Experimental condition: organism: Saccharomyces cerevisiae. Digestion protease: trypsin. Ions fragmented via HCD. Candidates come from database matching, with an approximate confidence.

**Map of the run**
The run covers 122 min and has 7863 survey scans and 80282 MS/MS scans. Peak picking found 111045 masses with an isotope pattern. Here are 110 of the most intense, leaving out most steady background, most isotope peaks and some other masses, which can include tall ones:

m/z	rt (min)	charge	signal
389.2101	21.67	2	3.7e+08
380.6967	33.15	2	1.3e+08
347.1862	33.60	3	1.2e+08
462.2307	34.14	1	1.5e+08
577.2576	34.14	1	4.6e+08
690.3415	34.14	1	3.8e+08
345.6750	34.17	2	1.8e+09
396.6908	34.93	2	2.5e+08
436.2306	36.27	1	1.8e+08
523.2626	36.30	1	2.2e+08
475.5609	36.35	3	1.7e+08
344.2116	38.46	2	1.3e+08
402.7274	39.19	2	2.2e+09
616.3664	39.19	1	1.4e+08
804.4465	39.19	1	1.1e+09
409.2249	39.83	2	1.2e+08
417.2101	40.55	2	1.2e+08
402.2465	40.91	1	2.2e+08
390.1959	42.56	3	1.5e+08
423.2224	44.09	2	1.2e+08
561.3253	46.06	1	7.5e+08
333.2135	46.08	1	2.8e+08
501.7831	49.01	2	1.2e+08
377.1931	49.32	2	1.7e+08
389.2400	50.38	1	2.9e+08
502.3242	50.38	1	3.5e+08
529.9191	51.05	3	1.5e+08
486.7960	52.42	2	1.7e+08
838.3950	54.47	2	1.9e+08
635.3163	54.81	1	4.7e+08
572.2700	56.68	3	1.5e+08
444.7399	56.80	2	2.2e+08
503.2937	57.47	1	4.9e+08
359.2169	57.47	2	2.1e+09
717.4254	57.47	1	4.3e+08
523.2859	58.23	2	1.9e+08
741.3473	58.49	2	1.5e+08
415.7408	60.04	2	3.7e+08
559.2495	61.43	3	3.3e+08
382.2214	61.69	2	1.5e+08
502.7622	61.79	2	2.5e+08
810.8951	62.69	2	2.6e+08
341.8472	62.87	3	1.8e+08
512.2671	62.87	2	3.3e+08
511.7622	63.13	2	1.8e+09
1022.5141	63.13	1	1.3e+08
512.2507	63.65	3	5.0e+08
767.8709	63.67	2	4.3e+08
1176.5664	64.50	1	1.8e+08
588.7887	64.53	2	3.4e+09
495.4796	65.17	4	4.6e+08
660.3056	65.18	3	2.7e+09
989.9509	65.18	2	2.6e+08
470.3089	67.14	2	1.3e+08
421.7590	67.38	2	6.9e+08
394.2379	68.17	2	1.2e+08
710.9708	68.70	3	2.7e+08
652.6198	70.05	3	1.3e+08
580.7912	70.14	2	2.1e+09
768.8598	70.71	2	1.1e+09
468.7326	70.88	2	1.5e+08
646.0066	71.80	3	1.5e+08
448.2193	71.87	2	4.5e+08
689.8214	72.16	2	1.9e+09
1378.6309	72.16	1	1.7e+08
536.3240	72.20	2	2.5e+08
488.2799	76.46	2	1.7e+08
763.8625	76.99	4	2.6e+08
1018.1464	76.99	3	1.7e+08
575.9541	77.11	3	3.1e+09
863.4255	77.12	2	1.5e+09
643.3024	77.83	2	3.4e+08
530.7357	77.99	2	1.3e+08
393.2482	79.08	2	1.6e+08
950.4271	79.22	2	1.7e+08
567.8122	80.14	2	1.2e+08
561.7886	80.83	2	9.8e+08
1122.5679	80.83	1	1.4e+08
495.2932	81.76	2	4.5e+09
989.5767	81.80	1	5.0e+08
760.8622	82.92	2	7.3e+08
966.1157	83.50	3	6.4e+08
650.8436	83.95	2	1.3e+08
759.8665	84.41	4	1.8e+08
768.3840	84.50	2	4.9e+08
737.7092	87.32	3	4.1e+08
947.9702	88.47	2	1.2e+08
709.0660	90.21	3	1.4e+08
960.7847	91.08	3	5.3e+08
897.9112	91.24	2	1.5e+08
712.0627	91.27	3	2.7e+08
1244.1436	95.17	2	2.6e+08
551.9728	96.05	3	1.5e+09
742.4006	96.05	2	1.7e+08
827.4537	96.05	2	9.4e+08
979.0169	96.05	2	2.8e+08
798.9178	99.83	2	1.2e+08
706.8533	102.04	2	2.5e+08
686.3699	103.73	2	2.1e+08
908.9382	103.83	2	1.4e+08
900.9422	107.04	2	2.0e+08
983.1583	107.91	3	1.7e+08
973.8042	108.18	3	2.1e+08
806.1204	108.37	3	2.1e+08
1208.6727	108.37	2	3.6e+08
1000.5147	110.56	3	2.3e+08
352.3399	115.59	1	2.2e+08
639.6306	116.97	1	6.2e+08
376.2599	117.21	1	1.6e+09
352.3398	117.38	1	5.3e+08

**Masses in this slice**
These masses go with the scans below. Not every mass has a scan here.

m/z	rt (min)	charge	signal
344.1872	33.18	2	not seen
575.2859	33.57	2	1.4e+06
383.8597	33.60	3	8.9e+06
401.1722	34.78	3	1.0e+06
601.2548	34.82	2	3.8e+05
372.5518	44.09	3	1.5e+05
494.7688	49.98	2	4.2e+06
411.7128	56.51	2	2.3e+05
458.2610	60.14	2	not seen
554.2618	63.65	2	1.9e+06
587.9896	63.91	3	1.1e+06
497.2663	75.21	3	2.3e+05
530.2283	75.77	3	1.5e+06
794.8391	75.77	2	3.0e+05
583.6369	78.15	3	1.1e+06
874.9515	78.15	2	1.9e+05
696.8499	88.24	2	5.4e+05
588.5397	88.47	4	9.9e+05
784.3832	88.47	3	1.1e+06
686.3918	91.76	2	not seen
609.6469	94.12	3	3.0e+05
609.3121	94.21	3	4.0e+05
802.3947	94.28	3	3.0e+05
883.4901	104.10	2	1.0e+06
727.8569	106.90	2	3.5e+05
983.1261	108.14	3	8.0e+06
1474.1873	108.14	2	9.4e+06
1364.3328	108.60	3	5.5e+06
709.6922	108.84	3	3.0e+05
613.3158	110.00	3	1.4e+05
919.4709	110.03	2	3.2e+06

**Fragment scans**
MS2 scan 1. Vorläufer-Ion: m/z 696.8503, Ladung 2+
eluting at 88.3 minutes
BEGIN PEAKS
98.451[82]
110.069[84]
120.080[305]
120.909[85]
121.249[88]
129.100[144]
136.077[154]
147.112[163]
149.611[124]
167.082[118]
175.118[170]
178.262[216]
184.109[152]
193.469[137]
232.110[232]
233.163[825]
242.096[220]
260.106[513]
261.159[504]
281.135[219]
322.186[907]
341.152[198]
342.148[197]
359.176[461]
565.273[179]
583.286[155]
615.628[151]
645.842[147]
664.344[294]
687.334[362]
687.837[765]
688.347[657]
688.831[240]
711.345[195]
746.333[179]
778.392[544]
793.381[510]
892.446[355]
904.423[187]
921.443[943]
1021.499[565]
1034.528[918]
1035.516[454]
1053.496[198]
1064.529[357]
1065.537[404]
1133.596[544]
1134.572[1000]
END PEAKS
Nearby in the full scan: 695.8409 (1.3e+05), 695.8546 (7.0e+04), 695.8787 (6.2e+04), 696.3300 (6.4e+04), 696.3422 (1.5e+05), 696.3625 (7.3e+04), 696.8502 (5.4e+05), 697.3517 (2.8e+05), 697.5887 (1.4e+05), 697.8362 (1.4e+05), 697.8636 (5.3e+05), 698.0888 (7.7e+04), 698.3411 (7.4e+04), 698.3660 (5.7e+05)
Peak annotations: 120.080 is F immonium, 175.118 is y1, 232.110 is a2, 242.096 is b2-H2O, 260.106 is b2, 322.186 is y2, 342.148 is b3-NH3, 359.176 is b3, 565.273 is y4, 583.286 is b5-NH3, 664.344 is y5, 687.837 is precursor-H2O^2, 688.347 is precursor-NH3^2, 711.345 is b6-H2O, 793.381 is y6, 904.423 is y7-NH3, 921.443 is y7, 1034.528 is y8, 1053.496 is b9-H2O, 1133.596 is y9
Peptide candidates:
* QMVIQEVQDFR - secure

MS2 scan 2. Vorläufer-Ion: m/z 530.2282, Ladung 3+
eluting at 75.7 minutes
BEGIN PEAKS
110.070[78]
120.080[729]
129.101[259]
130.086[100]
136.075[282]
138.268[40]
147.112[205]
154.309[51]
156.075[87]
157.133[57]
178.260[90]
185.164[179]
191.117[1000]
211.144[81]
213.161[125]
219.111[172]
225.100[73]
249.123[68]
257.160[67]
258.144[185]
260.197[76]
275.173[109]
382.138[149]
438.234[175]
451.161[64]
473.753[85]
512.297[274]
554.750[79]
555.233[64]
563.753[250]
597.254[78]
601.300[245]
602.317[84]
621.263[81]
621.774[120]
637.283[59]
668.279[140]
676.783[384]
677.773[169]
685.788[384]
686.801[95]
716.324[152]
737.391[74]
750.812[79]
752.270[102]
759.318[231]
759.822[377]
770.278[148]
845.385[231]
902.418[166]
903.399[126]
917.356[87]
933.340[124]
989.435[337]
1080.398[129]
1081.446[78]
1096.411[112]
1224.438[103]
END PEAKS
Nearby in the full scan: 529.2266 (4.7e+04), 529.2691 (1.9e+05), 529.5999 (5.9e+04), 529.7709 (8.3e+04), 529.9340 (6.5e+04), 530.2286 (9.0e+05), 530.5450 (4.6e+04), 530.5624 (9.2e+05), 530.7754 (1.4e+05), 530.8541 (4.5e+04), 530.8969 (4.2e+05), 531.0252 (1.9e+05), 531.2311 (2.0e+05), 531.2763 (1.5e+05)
Peak annotations: 110.070 is H immonium, 120.080 is F immonium, 129.101 is y1-H2O, 130.086 is y1-NH3, 136.075 is Y immonium, 147.112 is y1, 191.117 is a2, 219.111 is b2, 225.100 is internal HS, 257.160 is y2-H2O, 258.144 is y2-NH3, 275.173 is y2, 382.138 is internal EDH, 438.234 is y3, 554.750 is y8-H2O^2, 555.233 is y8-NH3^2, 563.753 is y8^2, 601.300 is y4, 621.263 is y9^2, 676.783 is y10-H2O^2, 685.788 is y10^2, 716.324 is y5, 750.812 is y11-NH3^2, 759.318 is y11^2, 759.822 is y11^2 M+1, 902.418 is y6, 989.435 is y7
Peptide candidates:
* AFEDHSWDYYQK - secure

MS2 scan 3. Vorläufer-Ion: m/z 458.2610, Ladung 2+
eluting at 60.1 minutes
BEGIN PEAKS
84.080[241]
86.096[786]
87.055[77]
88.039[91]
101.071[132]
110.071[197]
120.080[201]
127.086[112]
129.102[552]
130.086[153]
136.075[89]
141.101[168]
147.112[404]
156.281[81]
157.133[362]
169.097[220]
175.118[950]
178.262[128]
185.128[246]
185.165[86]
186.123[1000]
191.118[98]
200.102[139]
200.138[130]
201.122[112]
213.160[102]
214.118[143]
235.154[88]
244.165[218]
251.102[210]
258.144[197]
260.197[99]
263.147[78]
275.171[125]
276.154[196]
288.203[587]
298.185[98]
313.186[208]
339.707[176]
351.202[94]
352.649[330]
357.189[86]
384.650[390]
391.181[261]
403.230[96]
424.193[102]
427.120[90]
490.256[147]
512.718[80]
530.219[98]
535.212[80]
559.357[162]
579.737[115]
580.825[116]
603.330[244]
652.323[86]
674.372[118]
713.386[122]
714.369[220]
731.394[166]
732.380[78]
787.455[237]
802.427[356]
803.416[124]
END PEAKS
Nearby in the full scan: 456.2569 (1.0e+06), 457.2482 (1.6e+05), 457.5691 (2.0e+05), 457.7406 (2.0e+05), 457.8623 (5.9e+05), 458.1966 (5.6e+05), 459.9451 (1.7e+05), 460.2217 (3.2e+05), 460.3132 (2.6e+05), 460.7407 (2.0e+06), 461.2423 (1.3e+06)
Peak annotations: 84.080 is K-NH3 immonium, 86.096 is L/I immonium, 88.039 is D immonium, 101.071 is Q immonium, 129.102 is y1-H2O, 130.086 is y1-NH3, 147.112 is y1, 157.133 is a2, 185.128 is b2, 258.144 is y2-H2O, 276.154 is y2, 313.186 is b3, 357.189 is y6-H2O^2, 391.181 is y3, 603.330 is y5, 713.386 is y6-H2O, 714.369 is y6-NH3, 731.394 is y6, 802.427 is y7
Peptide candidates:
* IAQLVDEK - secure

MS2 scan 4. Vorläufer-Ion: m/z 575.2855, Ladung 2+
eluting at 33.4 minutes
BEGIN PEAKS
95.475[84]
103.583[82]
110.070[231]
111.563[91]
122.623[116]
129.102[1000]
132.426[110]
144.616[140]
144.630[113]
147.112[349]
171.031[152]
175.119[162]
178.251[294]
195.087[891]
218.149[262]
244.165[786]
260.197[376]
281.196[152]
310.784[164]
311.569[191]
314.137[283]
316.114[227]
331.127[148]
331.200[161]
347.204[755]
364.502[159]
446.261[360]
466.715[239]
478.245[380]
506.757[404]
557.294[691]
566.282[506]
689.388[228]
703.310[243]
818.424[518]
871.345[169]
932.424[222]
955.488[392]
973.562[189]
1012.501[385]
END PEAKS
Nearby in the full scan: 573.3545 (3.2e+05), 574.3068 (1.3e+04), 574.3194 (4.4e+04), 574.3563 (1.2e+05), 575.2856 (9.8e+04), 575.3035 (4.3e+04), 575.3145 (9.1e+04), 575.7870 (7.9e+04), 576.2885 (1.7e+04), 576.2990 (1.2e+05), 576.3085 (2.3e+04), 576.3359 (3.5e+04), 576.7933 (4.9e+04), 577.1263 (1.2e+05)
Peak annotations: 110.070 is H immonium, 129.102 is y1-H2O, 147.112 is y1, 195.087 is b2, 218.149 is y2, 314.137 is b3-H2O, 466.715 is b8^2, 478.245 is y8^2, 506.757 is y9^2, 566.282 is precursor-H2O^2, 689.388 is y6, 703.310 is b6, 818.424 is y7, 932.424 is b8, 955.488 is y8, 1012.501 is y9
Peptide candidates:
* HGHEELTQAK - secure

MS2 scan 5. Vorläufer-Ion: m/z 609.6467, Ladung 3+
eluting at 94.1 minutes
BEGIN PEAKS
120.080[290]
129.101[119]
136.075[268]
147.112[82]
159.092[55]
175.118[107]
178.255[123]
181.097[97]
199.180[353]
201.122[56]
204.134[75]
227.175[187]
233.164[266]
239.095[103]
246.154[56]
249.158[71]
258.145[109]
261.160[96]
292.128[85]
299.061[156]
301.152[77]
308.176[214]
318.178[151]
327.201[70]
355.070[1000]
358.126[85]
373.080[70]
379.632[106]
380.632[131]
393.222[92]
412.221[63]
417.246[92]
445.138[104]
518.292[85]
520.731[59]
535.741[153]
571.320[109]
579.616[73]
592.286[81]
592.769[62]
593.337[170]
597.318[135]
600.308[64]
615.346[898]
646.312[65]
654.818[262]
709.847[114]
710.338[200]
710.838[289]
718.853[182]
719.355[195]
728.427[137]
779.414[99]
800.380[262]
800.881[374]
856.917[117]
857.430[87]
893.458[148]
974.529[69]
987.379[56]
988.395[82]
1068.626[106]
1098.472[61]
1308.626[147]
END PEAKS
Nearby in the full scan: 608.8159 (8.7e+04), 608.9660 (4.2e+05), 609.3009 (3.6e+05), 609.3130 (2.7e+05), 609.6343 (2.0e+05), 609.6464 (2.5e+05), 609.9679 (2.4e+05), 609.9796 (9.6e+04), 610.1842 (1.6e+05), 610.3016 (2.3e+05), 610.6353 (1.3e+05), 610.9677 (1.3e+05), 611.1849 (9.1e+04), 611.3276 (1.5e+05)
Peak annotations: 120.080 is F immonium, 136.075 is Y immonium, 159.092 is W immonium, 175.118 is y1, 199.180 is a2, 227.175 is b2, 246.154 is y2, 301.152 is internal GDK, 393.222 is y3, 518.292 is b4, 593.337 is y5, 646.312 is y11-NH3^2, 654.818 is y11^2, 709.847 is y12-H2O^2, 710.338 is y12-NH3^2, 710.838 is y12-NH3^2 M+1, 718.853 is y12^2, 719.355 is y12^2 M+1, 779.414 is y6, 800.380 is y13^2, 800.881 is y13^2 M+1, 856.917 is y14^2, 893.458 is y7, 1308.626 is y11
Peptide candidates:
* ILYQN(deam)GDKNWSIFAR picked at isotope +1 - probable

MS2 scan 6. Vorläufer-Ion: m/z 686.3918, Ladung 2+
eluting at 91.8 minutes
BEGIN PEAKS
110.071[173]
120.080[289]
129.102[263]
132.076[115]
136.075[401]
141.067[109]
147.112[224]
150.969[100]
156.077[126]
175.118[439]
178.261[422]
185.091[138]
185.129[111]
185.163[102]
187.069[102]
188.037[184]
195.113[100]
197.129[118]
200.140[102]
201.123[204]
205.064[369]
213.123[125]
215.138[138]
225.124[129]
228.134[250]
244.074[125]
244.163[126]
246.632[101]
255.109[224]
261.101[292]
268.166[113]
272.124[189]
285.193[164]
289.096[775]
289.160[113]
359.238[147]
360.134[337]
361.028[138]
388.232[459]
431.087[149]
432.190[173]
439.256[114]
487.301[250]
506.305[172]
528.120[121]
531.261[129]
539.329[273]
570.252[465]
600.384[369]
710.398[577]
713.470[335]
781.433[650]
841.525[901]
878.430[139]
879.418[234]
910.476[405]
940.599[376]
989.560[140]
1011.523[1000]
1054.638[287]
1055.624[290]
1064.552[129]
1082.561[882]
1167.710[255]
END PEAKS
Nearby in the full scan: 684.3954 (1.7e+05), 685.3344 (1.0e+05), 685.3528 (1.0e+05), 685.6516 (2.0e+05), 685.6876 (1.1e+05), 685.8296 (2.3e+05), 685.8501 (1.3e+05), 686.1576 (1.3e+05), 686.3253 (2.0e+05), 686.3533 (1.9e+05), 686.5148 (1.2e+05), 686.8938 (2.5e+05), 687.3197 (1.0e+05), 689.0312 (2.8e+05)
Peak annotations: 141.067 is b2-CH4SO, 175.118 is y1, 205.064 is b2, 289.160 is y2, 388.232 is y3, 432.190 is b4, 487.301 is y4, 531.261 is b5, 600.384 is y5, 713.470 is y6, 841.525 is y7, 940.599 is y8, 1054.638 is y9, 1167.710 is y10
Peptide candidates:
* GM(ox)LNVQLLVVNR - secure

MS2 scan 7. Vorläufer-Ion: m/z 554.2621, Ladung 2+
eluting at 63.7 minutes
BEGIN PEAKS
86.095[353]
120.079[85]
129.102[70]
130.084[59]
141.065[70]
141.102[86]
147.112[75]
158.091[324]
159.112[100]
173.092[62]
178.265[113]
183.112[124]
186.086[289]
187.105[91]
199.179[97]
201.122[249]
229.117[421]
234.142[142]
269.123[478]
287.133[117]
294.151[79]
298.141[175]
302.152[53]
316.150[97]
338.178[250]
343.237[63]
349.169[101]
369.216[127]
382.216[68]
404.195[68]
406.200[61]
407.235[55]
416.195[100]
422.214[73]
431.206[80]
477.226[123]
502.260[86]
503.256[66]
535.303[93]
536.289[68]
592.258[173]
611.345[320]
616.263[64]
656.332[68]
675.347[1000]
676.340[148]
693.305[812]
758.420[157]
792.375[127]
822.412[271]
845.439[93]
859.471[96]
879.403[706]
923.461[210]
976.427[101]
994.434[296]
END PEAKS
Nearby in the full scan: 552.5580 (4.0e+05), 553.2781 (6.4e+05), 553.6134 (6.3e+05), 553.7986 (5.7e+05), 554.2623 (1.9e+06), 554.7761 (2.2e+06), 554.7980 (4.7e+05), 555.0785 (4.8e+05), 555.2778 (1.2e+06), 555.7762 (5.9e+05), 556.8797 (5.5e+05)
Peak annotations: 86.095 is L/I immonium, 129.102 is y1-H2O, 130.084 is y1-NH3, 147.112 is y1, 159.112 is internal SV-CO, 187.105 is internal SV, 201.122 is a2, 229.117 is b2, 234.142 is y2, 298.141 is b3-H2O, 316.150 is b3, 349.169 is y3, 431.206 is y8-H2O^2, 477.226 is y4, 592.258 is y5, 693.305 is y6, 792.375 is y7, 879.403 is y8, 976.427 is y9-H2O, 994.434 is y9
Peptide candidates:
* LDSVTDQDSK - secure

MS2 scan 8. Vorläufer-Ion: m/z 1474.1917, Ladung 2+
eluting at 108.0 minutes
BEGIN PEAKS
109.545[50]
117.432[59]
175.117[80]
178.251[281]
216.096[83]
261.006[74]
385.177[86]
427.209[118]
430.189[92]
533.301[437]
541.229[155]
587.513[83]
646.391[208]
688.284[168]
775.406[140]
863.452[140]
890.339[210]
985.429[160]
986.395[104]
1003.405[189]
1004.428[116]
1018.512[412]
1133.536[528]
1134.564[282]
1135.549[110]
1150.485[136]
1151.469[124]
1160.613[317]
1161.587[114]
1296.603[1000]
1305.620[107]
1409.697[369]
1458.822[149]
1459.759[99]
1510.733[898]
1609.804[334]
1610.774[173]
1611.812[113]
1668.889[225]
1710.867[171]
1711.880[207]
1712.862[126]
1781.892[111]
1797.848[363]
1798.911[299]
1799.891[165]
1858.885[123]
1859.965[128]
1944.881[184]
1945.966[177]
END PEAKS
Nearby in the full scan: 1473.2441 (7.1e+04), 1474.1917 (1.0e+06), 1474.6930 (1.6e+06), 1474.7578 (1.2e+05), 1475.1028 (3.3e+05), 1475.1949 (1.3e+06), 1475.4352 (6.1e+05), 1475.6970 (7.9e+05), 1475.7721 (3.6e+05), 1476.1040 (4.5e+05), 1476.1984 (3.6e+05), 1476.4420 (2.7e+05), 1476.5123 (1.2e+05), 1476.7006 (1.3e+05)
Peak annotations: 175.117 is y1, 216.096 is internal NT, 430.189 is b4, 533.301 is y5, 541.229 is b5-H2O, 646.391 is y6, 688.284 is b6, 890.339 is b8, 985.429 is b9-H2O, 986.395 is b9-NH3, 1003.405 is b9, 1018.512 is y9, 1133.536 is y10, 1150.485 is b10, 1296.603 is y11, 1409.697 is y12, 1510.733 is y13, 1609.804 is y14, 1710.867 is y15, 1711.880 is y15 M+1
Peptide candidates:
* DVNTEESDLFSTVTLYDNEEIGSLTR - secure

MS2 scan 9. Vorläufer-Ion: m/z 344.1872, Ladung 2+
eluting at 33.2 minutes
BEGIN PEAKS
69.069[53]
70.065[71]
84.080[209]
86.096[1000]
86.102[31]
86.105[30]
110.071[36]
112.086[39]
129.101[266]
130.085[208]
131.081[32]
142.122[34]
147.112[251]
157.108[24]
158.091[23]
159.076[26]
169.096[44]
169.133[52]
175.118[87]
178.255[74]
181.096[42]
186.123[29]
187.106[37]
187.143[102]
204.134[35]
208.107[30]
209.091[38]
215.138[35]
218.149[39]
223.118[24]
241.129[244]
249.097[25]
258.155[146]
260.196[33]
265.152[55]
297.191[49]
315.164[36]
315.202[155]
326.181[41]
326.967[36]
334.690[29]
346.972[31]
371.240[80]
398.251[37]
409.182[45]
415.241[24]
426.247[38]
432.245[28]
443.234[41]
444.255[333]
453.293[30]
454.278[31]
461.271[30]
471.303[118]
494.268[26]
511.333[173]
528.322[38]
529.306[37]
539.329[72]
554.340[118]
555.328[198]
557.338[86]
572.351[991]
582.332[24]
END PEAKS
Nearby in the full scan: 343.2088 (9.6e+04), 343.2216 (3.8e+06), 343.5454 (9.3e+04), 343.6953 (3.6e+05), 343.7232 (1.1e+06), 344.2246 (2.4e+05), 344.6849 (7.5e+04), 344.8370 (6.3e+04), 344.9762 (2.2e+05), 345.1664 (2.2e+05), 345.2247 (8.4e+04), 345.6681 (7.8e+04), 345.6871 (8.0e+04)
Peak annotations: 70.065 is P immonium, 84.080 is K-NH3 immonium, 129.101 is y1-H2O, 130.085 is y1-NH3, 131.081 is a2, 147.112 is y1, 159.076 is b2, 186.123 is y2-H2O, 187.106 is y2-NH3, 204.134 is y2, 265.152 is y5^2, 315.164 is y3-H2O, 432.245 is y4
Peptide candidates:
* GTPVEGK - outside chance

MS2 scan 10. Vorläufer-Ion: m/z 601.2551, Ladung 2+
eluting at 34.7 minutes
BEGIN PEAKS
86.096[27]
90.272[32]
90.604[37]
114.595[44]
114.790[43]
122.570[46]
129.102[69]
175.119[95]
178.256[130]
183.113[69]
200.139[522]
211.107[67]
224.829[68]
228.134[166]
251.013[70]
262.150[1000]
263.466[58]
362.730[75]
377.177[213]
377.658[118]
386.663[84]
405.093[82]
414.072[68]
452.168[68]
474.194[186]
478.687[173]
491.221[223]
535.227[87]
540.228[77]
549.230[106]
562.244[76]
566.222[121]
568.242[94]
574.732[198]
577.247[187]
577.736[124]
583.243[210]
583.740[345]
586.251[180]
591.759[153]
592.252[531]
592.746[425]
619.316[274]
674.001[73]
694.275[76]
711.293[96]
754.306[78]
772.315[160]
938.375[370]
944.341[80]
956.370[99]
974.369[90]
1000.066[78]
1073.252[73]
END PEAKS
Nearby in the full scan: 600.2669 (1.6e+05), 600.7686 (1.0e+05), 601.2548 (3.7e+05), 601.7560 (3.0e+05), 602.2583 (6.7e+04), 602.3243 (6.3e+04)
Peak annotations: 86.096 is L/I immonium, 175.119 is y1, 200.139 is a2, 211.107 is b2-NH3, 228.134 is b2, 262.150 is y2, 377.177 is y3, 377.658 is y6-H2O^2, 386.663 is y6^2, 474.194 is y4-NH3, 478.687 is y8-H2O^2, 491.221 is y4, 535.227 is y9-H2O^2, 592.252 is precursor-H2O^2, 592.746 is precursor-NH3^2, 619.316 is y5, 711.293 is b6, 754.306 is y6-H2O, 772.315 is y6, 956.370 is y8-H2O, 974.369 is y8
Peptide candidates:
* NLSDEKNDSR with an aluminium ion in place of three protons (+23.958 Da) (unlocalised) - probable

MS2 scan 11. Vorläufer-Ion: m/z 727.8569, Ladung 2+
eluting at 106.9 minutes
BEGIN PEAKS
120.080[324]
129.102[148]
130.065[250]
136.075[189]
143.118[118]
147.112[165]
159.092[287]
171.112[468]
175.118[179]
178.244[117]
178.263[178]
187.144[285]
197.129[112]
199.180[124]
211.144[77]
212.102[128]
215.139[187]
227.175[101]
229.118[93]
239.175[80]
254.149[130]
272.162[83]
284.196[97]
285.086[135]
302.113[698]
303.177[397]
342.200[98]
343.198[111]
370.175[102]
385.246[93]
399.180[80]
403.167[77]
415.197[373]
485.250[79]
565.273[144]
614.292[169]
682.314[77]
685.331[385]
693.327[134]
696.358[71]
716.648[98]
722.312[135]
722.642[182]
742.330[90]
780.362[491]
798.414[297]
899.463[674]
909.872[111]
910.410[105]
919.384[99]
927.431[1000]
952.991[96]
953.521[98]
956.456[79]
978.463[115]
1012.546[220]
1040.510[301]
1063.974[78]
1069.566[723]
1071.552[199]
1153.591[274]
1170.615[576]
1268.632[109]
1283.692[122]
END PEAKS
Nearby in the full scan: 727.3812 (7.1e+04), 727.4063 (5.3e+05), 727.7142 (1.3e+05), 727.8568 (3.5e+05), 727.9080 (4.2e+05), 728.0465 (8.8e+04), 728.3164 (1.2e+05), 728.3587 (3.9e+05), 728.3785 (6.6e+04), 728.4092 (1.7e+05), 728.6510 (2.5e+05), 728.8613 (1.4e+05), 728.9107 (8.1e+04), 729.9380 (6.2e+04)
Peak annotations: 120.080 is F immonium, 159.092 is W immonium, 175.118 is y1, 302.113 is b2, 303.177 is y2, 342.200 is internal DLL, 415.197 is b3, 565.273 is y4, 693.327 is y5, 780.362 is y6, 910.410 is y7-NH3, 927.431 is y7, 1040.510 is y8, 1153.591 is y9, 1268.632 is y10
Peptide candidates:
* WDLLFSQFDQR - secure

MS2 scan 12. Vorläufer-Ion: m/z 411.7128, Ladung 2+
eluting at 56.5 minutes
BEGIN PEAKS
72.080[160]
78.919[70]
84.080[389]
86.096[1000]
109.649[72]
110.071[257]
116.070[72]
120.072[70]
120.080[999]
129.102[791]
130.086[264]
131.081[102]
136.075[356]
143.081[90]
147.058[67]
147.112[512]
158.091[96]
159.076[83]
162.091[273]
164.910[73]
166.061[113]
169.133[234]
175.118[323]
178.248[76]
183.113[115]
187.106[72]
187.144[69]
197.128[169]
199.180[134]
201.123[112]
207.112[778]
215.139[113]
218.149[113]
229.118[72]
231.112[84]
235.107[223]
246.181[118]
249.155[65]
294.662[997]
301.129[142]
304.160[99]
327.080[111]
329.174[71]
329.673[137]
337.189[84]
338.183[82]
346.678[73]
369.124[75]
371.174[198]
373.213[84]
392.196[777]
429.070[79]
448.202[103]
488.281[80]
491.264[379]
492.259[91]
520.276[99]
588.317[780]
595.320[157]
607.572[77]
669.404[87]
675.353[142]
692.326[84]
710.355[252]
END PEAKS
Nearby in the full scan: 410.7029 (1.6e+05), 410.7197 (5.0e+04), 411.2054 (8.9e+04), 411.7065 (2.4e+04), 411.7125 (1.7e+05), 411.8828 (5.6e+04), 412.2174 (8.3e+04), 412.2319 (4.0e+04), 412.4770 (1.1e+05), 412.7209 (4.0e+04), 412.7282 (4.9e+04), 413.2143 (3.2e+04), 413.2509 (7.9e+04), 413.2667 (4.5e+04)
Peak annotations: 72.080 is V immonium, 84.080 is K-NH3 immonium, 120.080 is F immonium, 129.102 is y1-H2O, 130.086 is y1-NH3, 147.112 is y1, 169.133 is internal PV-CO, 197.128 is internal PV, 201.123 is y2-NH3, 207.112 is a2, 218.149 is y2, 235.107 is b2, 294.662 is y5^2, 329.174 is y6-H2O^2, 371.174 is internal PVC[+71.0371], 392.196 is y3, 491.264 is y4, 588.317 is y5, 675.353 is y6
Peptide candidates:
* FSPVC[+71.0371]AK - probable

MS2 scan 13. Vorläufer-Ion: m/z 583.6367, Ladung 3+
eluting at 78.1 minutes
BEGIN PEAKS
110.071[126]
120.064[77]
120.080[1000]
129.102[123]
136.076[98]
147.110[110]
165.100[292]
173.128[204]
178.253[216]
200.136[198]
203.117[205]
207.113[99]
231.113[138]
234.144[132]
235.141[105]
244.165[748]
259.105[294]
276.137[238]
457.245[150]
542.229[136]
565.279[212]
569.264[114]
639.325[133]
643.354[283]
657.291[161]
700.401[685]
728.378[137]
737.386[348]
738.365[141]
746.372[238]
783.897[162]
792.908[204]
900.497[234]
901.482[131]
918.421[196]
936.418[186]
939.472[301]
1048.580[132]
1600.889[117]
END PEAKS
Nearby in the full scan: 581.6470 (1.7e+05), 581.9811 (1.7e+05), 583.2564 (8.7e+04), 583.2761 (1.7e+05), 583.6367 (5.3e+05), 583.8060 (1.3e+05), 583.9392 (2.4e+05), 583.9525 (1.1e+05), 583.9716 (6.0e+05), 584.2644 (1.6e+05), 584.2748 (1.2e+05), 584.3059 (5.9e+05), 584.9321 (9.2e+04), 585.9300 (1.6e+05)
Peak annotations: 110.071 is H immonium, 120.080 is F immonium, 129.102 is y1-H2O, 147.110 is y1, 244.165 is y2, 259.105 is b2-NH3, 276.137 is b2, 643.354 is y12^2, 700.401 is y7, 728.378 is y14-H2O^2, 737.386 is y14^2, 792.908 is b15-H2O^2, 900.497 is y9, 918.421 is b8-H2O, 936.418 is b8
Peptide candidates:
* FQTSHTFSIGSQALPK - probable

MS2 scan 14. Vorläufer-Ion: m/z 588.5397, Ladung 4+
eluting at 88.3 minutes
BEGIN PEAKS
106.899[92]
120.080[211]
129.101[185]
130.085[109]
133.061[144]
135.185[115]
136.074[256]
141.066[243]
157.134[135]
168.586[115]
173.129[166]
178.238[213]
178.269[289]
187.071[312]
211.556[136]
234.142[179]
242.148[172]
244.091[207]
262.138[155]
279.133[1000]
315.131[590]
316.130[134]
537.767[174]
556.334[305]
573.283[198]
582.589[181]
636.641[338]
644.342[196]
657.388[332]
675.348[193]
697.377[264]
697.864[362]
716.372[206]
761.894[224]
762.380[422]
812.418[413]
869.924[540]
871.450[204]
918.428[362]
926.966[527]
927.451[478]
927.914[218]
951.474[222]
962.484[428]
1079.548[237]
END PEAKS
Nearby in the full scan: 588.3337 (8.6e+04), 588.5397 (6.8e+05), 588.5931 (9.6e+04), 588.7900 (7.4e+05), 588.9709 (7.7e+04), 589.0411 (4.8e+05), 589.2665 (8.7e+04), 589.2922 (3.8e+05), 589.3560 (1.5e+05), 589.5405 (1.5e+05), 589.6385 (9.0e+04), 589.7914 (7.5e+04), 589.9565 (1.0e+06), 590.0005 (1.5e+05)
Peak annotations: 120.080 is F immonium, 130.085 is y1-NH3, 187.071 is b2, 262.138 is y2, 315.131 is b3, 697.377 is y12^2, 761.894 is y13^2, 812.418 is y14^2, 869.924 is y15^2, 918.428 is y16-NH3^2, 926.966 is y16^2, 951.474 is y8, 962.484 is y17^2
Peptide candidates:
* ADQLANDTENSLKEFEGKVDK - secure

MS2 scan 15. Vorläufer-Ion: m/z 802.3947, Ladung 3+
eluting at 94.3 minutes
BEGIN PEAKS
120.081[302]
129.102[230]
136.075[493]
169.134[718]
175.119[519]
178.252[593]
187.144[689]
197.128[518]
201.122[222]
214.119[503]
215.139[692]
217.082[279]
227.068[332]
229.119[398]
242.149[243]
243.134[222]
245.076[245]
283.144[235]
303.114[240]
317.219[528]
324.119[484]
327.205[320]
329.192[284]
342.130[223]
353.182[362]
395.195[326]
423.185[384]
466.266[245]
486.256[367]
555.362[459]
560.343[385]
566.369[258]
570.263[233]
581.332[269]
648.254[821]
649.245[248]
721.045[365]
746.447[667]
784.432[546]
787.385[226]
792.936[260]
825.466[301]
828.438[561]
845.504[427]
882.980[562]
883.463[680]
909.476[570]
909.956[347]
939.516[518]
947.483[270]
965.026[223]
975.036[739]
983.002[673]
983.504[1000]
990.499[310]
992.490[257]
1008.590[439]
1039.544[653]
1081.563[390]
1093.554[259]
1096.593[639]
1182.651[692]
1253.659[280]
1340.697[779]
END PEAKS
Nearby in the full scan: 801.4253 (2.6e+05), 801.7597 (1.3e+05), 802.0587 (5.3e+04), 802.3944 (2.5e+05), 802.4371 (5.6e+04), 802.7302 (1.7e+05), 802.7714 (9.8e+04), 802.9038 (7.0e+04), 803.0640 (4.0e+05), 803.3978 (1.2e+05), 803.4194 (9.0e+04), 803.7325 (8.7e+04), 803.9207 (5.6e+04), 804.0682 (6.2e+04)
Peak annotations: 120.081 is F immonium, 129.102 is y1-H2O, 136.075 is Y immonium, 217.082 is a2, 227.068 is b2-H2O, 245.076 is b2, 324.119 is b3-H2O, 342.130 is b3, 423.185 is b4-H2O, 560.343 is y5, 570.263 is b5-H2O, 721.045 is y19^3, 746.447 is y7, 845.504 is y8, 909.476 is y16^2, 983.002 is y17^2, 983.504 is y17^2 M+1, 1008.590 is y9, 1253.659 is y11, 1340.697 is y12
Peptide candidates:
* EDPVFYSNLSAC[+71.0371]YVSVGDLKK - probable

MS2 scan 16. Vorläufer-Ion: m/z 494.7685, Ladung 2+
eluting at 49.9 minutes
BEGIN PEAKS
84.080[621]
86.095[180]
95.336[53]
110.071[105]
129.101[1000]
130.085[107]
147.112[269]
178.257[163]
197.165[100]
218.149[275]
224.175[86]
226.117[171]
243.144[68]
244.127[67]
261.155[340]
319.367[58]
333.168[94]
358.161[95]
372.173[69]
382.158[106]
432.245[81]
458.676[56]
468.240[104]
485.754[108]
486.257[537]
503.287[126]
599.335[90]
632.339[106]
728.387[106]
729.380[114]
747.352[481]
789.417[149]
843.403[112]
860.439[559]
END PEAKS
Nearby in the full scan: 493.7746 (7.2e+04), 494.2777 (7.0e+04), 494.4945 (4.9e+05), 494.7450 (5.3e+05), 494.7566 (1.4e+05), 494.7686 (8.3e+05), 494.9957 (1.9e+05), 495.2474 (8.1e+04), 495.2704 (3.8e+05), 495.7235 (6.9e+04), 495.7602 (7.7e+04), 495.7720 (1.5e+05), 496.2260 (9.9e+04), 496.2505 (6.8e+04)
Peak annotations: 84.080 is K-NH3 immonium, 86.095 is L/I immonium, 129.101 is y1-H2O, 130.085 is y1-NH3, 147.112 is y1, 224.175 is b2-H2O, 243.144 is y4-H2O^2, 244.127 is y2-NH3, 261.155 is y2, 358.161 is internal LDE, 468.240 is b4-H2O, 486.257 is b4, 503.287 is y4, 599.335 is b5, 728.387 is b6, 747.352 is y6, 843.403 is y7-NH3, 860.439 is y7
Peptide candidates:
* KLDELENK - probable

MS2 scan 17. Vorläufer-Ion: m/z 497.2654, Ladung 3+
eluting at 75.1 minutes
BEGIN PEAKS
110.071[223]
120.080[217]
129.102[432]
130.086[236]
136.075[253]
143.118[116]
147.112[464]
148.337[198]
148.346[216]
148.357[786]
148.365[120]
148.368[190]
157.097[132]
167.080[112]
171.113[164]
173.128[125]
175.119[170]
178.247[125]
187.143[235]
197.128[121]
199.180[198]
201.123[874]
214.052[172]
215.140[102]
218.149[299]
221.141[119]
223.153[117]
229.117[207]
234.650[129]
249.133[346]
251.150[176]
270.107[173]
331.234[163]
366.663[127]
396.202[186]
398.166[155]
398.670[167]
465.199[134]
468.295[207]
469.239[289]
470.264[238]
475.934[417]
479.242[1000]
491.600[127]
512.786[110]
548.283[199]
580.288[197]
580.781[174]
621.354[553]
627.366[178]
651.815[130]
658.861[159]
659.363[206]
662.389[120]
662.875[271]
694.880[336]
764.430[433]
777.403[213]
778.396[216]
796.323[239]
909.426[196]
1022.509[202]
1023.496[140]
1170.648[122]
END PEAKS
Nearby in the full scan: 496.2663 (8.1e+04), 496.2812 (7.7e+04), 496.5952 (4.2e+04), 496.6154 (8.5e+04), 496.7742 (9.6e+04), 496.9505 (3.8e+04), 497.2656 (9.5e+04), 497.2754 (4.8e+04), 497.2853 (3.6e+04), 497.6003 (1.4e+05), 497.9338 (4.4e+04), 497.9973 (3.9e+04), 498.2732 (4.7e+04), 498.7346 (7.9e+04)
Peak annotations: 110.071 is H immonium, 120.080 is F immonium, 129.102 is y1-H2O, 130.086 is y1-NH3, 147.112 is y1, 201.123 is y2-NH3, 218.149 is y2, 234.650 is y4^2, 331.234 is y3, 398.670 is b6^2, 468.295 is y4, 475.934 is precursor-CH4SO^3, 580.288 is b9^2, 621.354 is y10^2, 662.875 is y11-CH4SO^2, 694.880 is y11^2, 796.323 is b6, 909.426 is b7, 1022.509 is b8
Peptide candidates:
* TM(ox)FREDLIHIAK - secure

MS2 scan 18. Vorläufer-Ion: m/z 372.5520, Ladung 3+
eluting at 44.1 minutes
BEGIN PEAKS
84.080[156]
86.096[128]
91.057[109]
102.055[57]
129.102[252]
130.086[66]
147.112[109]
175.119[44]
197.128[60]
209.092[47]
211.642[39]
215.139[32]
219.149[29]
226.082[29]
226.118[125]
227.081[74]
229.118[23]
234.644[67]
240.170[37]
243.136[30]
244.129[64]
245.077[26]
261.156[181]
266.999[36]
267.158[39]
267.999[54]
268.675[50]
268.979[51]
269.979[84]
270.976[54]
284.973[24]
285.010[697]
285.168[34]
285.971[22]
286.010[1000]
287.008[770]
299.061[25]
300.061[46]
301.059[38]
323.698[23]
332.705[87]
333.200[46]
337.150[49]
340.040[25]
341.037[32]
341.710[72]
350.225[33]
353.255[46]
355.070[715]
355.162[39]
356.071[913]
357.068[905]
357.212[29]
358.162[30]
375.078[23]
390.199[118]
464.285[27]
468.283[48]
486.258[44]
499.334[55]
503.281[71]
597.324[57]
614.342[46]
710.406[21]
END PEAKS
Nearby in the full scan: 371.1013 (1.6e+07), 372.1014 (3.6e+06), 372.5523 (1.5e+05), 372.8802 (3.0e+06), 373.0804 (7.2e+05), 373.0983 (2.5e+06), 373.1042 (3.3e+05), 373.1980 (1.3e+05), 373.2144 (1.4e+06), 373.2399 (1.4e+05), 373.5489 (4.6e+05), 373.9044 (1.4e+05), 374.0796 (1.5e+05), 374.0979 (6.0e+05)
Peak annotations: 84.080 is K-NH3 immonium, 86.096 is L/I immonium, 102.055 is E immonium, 129.102 is b2^2, 130.086 is y1-NH3, 147.112 is y1, 240.170 is b2-NH3, 243.136 is y4-H2O^2, 244.129 is y2-NH3, 261.156 is y2, 353.255 is b3-NH3, 390.199 is y3, 486.258 is y4-NH3, 503.281 is y4
Peptide candidates:
* KKLENLENK - probable

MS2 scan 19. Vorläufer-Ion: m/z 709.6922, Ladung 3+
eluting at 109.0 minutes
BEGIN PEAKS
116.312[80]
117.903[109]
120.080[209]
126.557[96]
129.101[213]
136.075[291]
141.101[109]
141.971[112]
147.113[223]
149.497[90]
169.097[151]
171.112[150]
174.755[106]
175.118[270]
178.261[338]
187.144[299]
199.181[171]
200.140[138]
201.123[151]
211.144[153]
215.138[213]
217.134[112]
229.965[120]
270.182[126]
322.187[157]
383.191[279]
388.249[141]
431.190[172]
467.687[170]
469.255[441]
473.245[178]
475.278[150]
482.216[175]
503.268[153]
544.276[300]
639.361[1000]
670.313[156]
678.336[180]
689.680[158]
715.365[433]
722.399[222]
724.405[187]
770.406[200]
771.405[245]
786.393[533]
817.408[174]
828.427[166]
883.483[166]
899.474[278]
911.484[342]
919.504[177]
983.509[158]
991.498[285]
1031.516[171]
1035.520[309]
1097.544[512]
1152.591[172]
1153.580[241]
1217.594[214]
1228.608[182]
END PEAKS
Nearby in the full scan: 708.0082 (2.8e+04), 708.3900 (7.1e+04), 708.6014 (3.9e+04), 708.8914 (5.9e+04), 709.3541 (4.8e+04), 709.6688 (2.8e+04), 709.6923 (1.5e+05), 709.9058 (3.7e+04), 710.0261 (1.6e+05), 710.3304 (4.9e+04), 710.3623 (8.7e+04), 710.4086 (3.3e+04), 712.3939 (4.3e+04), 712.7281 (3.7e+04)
Peak annotations: 120.080 is F immonium, 175.118 is y1, 322.187 is y2, 383.191 is b4-NH3, 469.255 is y3, 639.361 is y5, 715.365 is b7, 722.399 is y6-CH4SO, 786.393 is y6, 883.483 is a9, 899.474 is y7, 911.484 is b9, 1097.544 is b11, 1152.591 is y10-CH4SO
Peptide candidates:
* KSPSSVEPVADMLM(ox)GLFFR - favoured
* KSPSSVEPVADM(ox)LMGLFFR - outside chance
Same sequence; the site is what is uncertain.

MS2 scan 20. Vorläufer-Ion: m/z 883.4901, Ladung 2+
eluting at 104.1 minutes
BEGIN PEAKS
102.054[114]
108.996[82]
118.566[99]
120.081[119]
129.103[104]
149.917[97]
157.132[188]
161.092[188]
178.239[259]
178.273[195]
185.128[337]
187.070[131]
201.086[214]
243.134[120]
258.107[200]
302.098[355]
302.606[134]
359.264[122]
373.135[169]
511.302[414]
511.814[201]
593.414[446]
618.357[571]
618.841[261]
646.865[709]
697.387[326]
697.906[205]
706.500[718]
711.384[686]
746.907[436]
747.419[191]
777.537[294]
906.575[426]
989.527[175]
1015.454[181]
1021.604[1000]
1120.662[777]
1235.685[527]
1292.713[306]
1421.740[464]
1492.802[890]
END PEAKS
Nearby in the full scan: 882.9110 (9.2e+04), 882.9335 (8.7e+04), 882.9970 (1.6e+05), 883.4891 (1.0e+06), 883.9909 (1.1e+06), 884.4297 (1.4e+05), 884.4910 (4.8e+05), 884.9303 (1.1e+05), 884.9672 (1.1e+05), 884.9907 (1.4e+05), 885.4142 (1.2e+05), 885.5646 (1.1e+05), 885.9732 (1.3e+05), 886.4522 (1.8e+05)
Peak annotations: 102.054 is E immonium, 157.132 is internal IA-CO, 161.092 is y2, 185.128 is internal IA, 187.070 is internal GE, 201.086 is internal AE, 258.107 is internal GEA, 302.098 is internal DGE, 373.135 is internal DGEA, 511.302 is b9^2, 593.414 is b5, 618.357 is b11^2, 646.865 is b12^2, 706.500 is b6, 711.384 is b13^2, 746.907 is b14^2, 777.537 is b7, 906.575 is b8, 1021.604 is b9, 1120.662 is b10, 1235.685 is b11, 1292.713 is b12, 1421.740 is b13, 1492.802 is b14
Peptide candidates:
* RPLLIIAEDVDGEALAA - secure

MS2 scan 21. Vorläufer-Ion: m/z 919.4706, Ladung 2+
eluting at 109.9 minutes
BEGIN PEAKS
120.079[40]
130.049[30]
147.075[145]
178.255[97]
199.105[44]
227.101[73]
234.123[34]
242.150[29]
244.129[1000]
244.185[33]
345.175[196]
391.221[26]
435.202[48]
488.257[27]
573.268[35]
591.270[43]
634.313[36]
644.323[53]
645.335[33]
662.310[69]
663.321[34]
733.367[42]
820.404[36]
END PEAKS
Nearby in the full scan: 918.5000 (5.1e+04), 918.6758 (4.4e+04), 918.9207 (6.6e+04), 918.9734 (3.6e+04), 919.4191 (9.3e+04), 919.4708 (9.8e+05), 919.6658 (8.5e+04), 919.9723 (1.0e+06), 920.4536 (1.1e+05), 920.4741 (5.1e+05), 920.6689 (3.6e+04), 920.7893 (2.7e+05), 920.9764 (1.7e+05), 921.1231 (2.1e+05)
Peak annotations: 120.079 is F immonium, 130.049 is y1-NH3, 147.075 is y1, 199.105 is internal TP, 227.101 is y2-NH3, 242.150 is internal LQ, 244.129 is y2, 345.175 is y3, 573.268 is b6-H2O, 591.270 is b6, 634.313 is a7, 662.310 is b7
Peptide candidates:
* GEFTGVAVASFLQSVTPQ - probable

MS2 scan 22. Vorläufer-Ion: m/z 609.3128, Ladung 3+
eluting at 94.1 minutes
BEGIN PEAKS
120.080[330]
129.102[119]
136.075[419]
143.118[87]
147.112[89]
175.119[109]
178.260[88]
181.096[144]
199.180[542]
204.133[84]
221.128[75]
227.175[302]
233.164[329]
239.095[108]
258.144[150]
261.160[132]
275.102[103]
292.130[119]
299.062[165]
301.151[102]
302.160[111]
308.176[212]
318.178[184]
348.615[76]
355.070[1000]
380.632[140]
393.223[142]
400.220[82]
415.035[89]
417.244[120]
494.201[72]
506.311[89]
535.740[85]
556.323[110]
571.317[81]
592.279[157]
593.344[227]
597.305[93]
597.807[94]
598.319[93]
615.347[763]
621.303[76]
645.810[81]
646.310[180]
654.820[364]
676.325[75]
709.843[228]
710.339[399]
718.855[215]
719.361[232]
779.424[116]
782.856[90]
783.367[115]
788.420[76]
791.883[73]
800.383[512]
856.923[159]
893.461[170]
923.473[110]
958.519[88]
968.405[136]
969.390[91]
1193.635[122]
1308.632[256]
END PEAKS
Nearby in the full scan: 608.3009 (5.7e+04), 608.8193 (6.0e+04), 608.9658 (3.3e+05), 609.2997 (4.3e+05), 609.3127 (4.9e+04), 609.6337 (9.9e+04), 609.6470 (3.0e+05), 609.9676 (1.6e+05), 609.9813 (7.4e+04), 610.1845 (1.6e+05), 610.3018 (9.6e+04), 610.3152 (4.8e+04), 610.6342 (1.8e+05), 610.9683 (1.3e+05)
Peak annotations: 120.080 is F immonium, 136.075 is Y immonium, 175.119 is y1, 199.180 is a2, 227.175 is b2, 233.164 is internal IF-CO, 261.160 is internal IF, 292.130 is internal YQ, 301.151 is internal GDK, 393.223 is y3, 506.311 is y4, 593.344 is y5, 597.305 is y10^2, 597.807 is y10^2 M+1, 645.810 is y11-H2O^2, 646.310 is y11-NH3^2, 654.820 is y11^2, 709.843 is y12-H2O^2, 710.339 is y12-NH3^2, 718.855 is y12^2, 719.361 is y12^2 M+1, 779.424 is y6, 800.383 is y13^2, 856.923 is y14^2, 893.461 is y7, 1308.632 is y11
Peptide candidates:
* ILYQN(deam)GDKNWSIFAR - secure

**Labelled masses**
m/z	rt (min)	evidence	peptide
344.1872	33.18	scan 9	GTPVEGK (only a guess)
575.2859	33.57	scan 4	HGHEELTQAK
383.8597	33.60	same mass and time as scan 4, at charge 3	HGHEELTQAK
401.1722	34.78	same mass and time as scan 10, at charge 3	NLSDEKNDSR with an aluminium ion in place of three protons (+23.958 Da); the site is not settled
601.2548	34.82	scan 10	NLSDEKNDSR with an aluminium ion in place of three protons (+23.958 Da) (unlocalised)
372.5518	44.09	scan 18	KKLENLENK
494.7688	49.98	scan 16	KLDELENK
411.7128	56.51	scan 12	FSPVC[+71.0371]AK
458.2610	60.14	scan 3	IAQLVDEK
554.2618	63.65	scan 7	LDSVTDQDSK
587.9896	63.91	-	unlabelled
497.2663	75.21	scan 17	TM(ox)FREDLIHIAK
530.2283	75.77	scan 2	AFEDHSWDYYQK
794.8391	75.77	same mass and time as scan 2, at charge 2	AFEDHSWDYYQK
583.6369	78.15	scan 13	FQTSHTFSIGSQALPK
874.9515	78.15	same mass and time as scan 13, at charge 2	FQTSHTFSIGSQALPK
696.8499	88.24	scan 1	QMVIQEVQDFR
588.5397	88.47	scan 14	ADQLANDTENSLKEFEGKVDK
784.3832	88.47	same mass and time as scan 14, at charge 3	ADQLANDTENSLKEFEGKVDK
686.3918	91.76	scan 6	GM(ox)LNVQLLVVNR
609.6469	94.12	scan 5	ILYQN(deam)GDKNWSIFAR picked at isotope +1
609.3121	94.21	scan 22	ILYQN(deam)GDKNWSIFAR
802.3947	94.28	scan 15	EDPVFYSNLSAC[+71.0371]YVSVGDLKK
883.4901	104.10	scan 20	RPLLIIAEDVDGEALAA
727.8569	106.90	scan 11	WDLLFSQFDQR
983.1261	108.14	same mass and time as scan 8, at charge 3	DVNTEESDLFSTVTLYDNEEIGSLTR
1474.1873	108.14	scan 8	DVNTEESDLFSTVTLYDNEEIGSLTR
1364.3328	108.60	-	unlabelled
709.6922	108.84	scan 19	KSPSSVEPVADMLM(ox)GLFFR (site uncertain)
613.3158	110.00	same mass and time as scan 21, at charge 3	GEFTGVAVASFLQSVTPQ
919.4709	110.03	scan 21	GEFTGVAVASFLQSVTPQ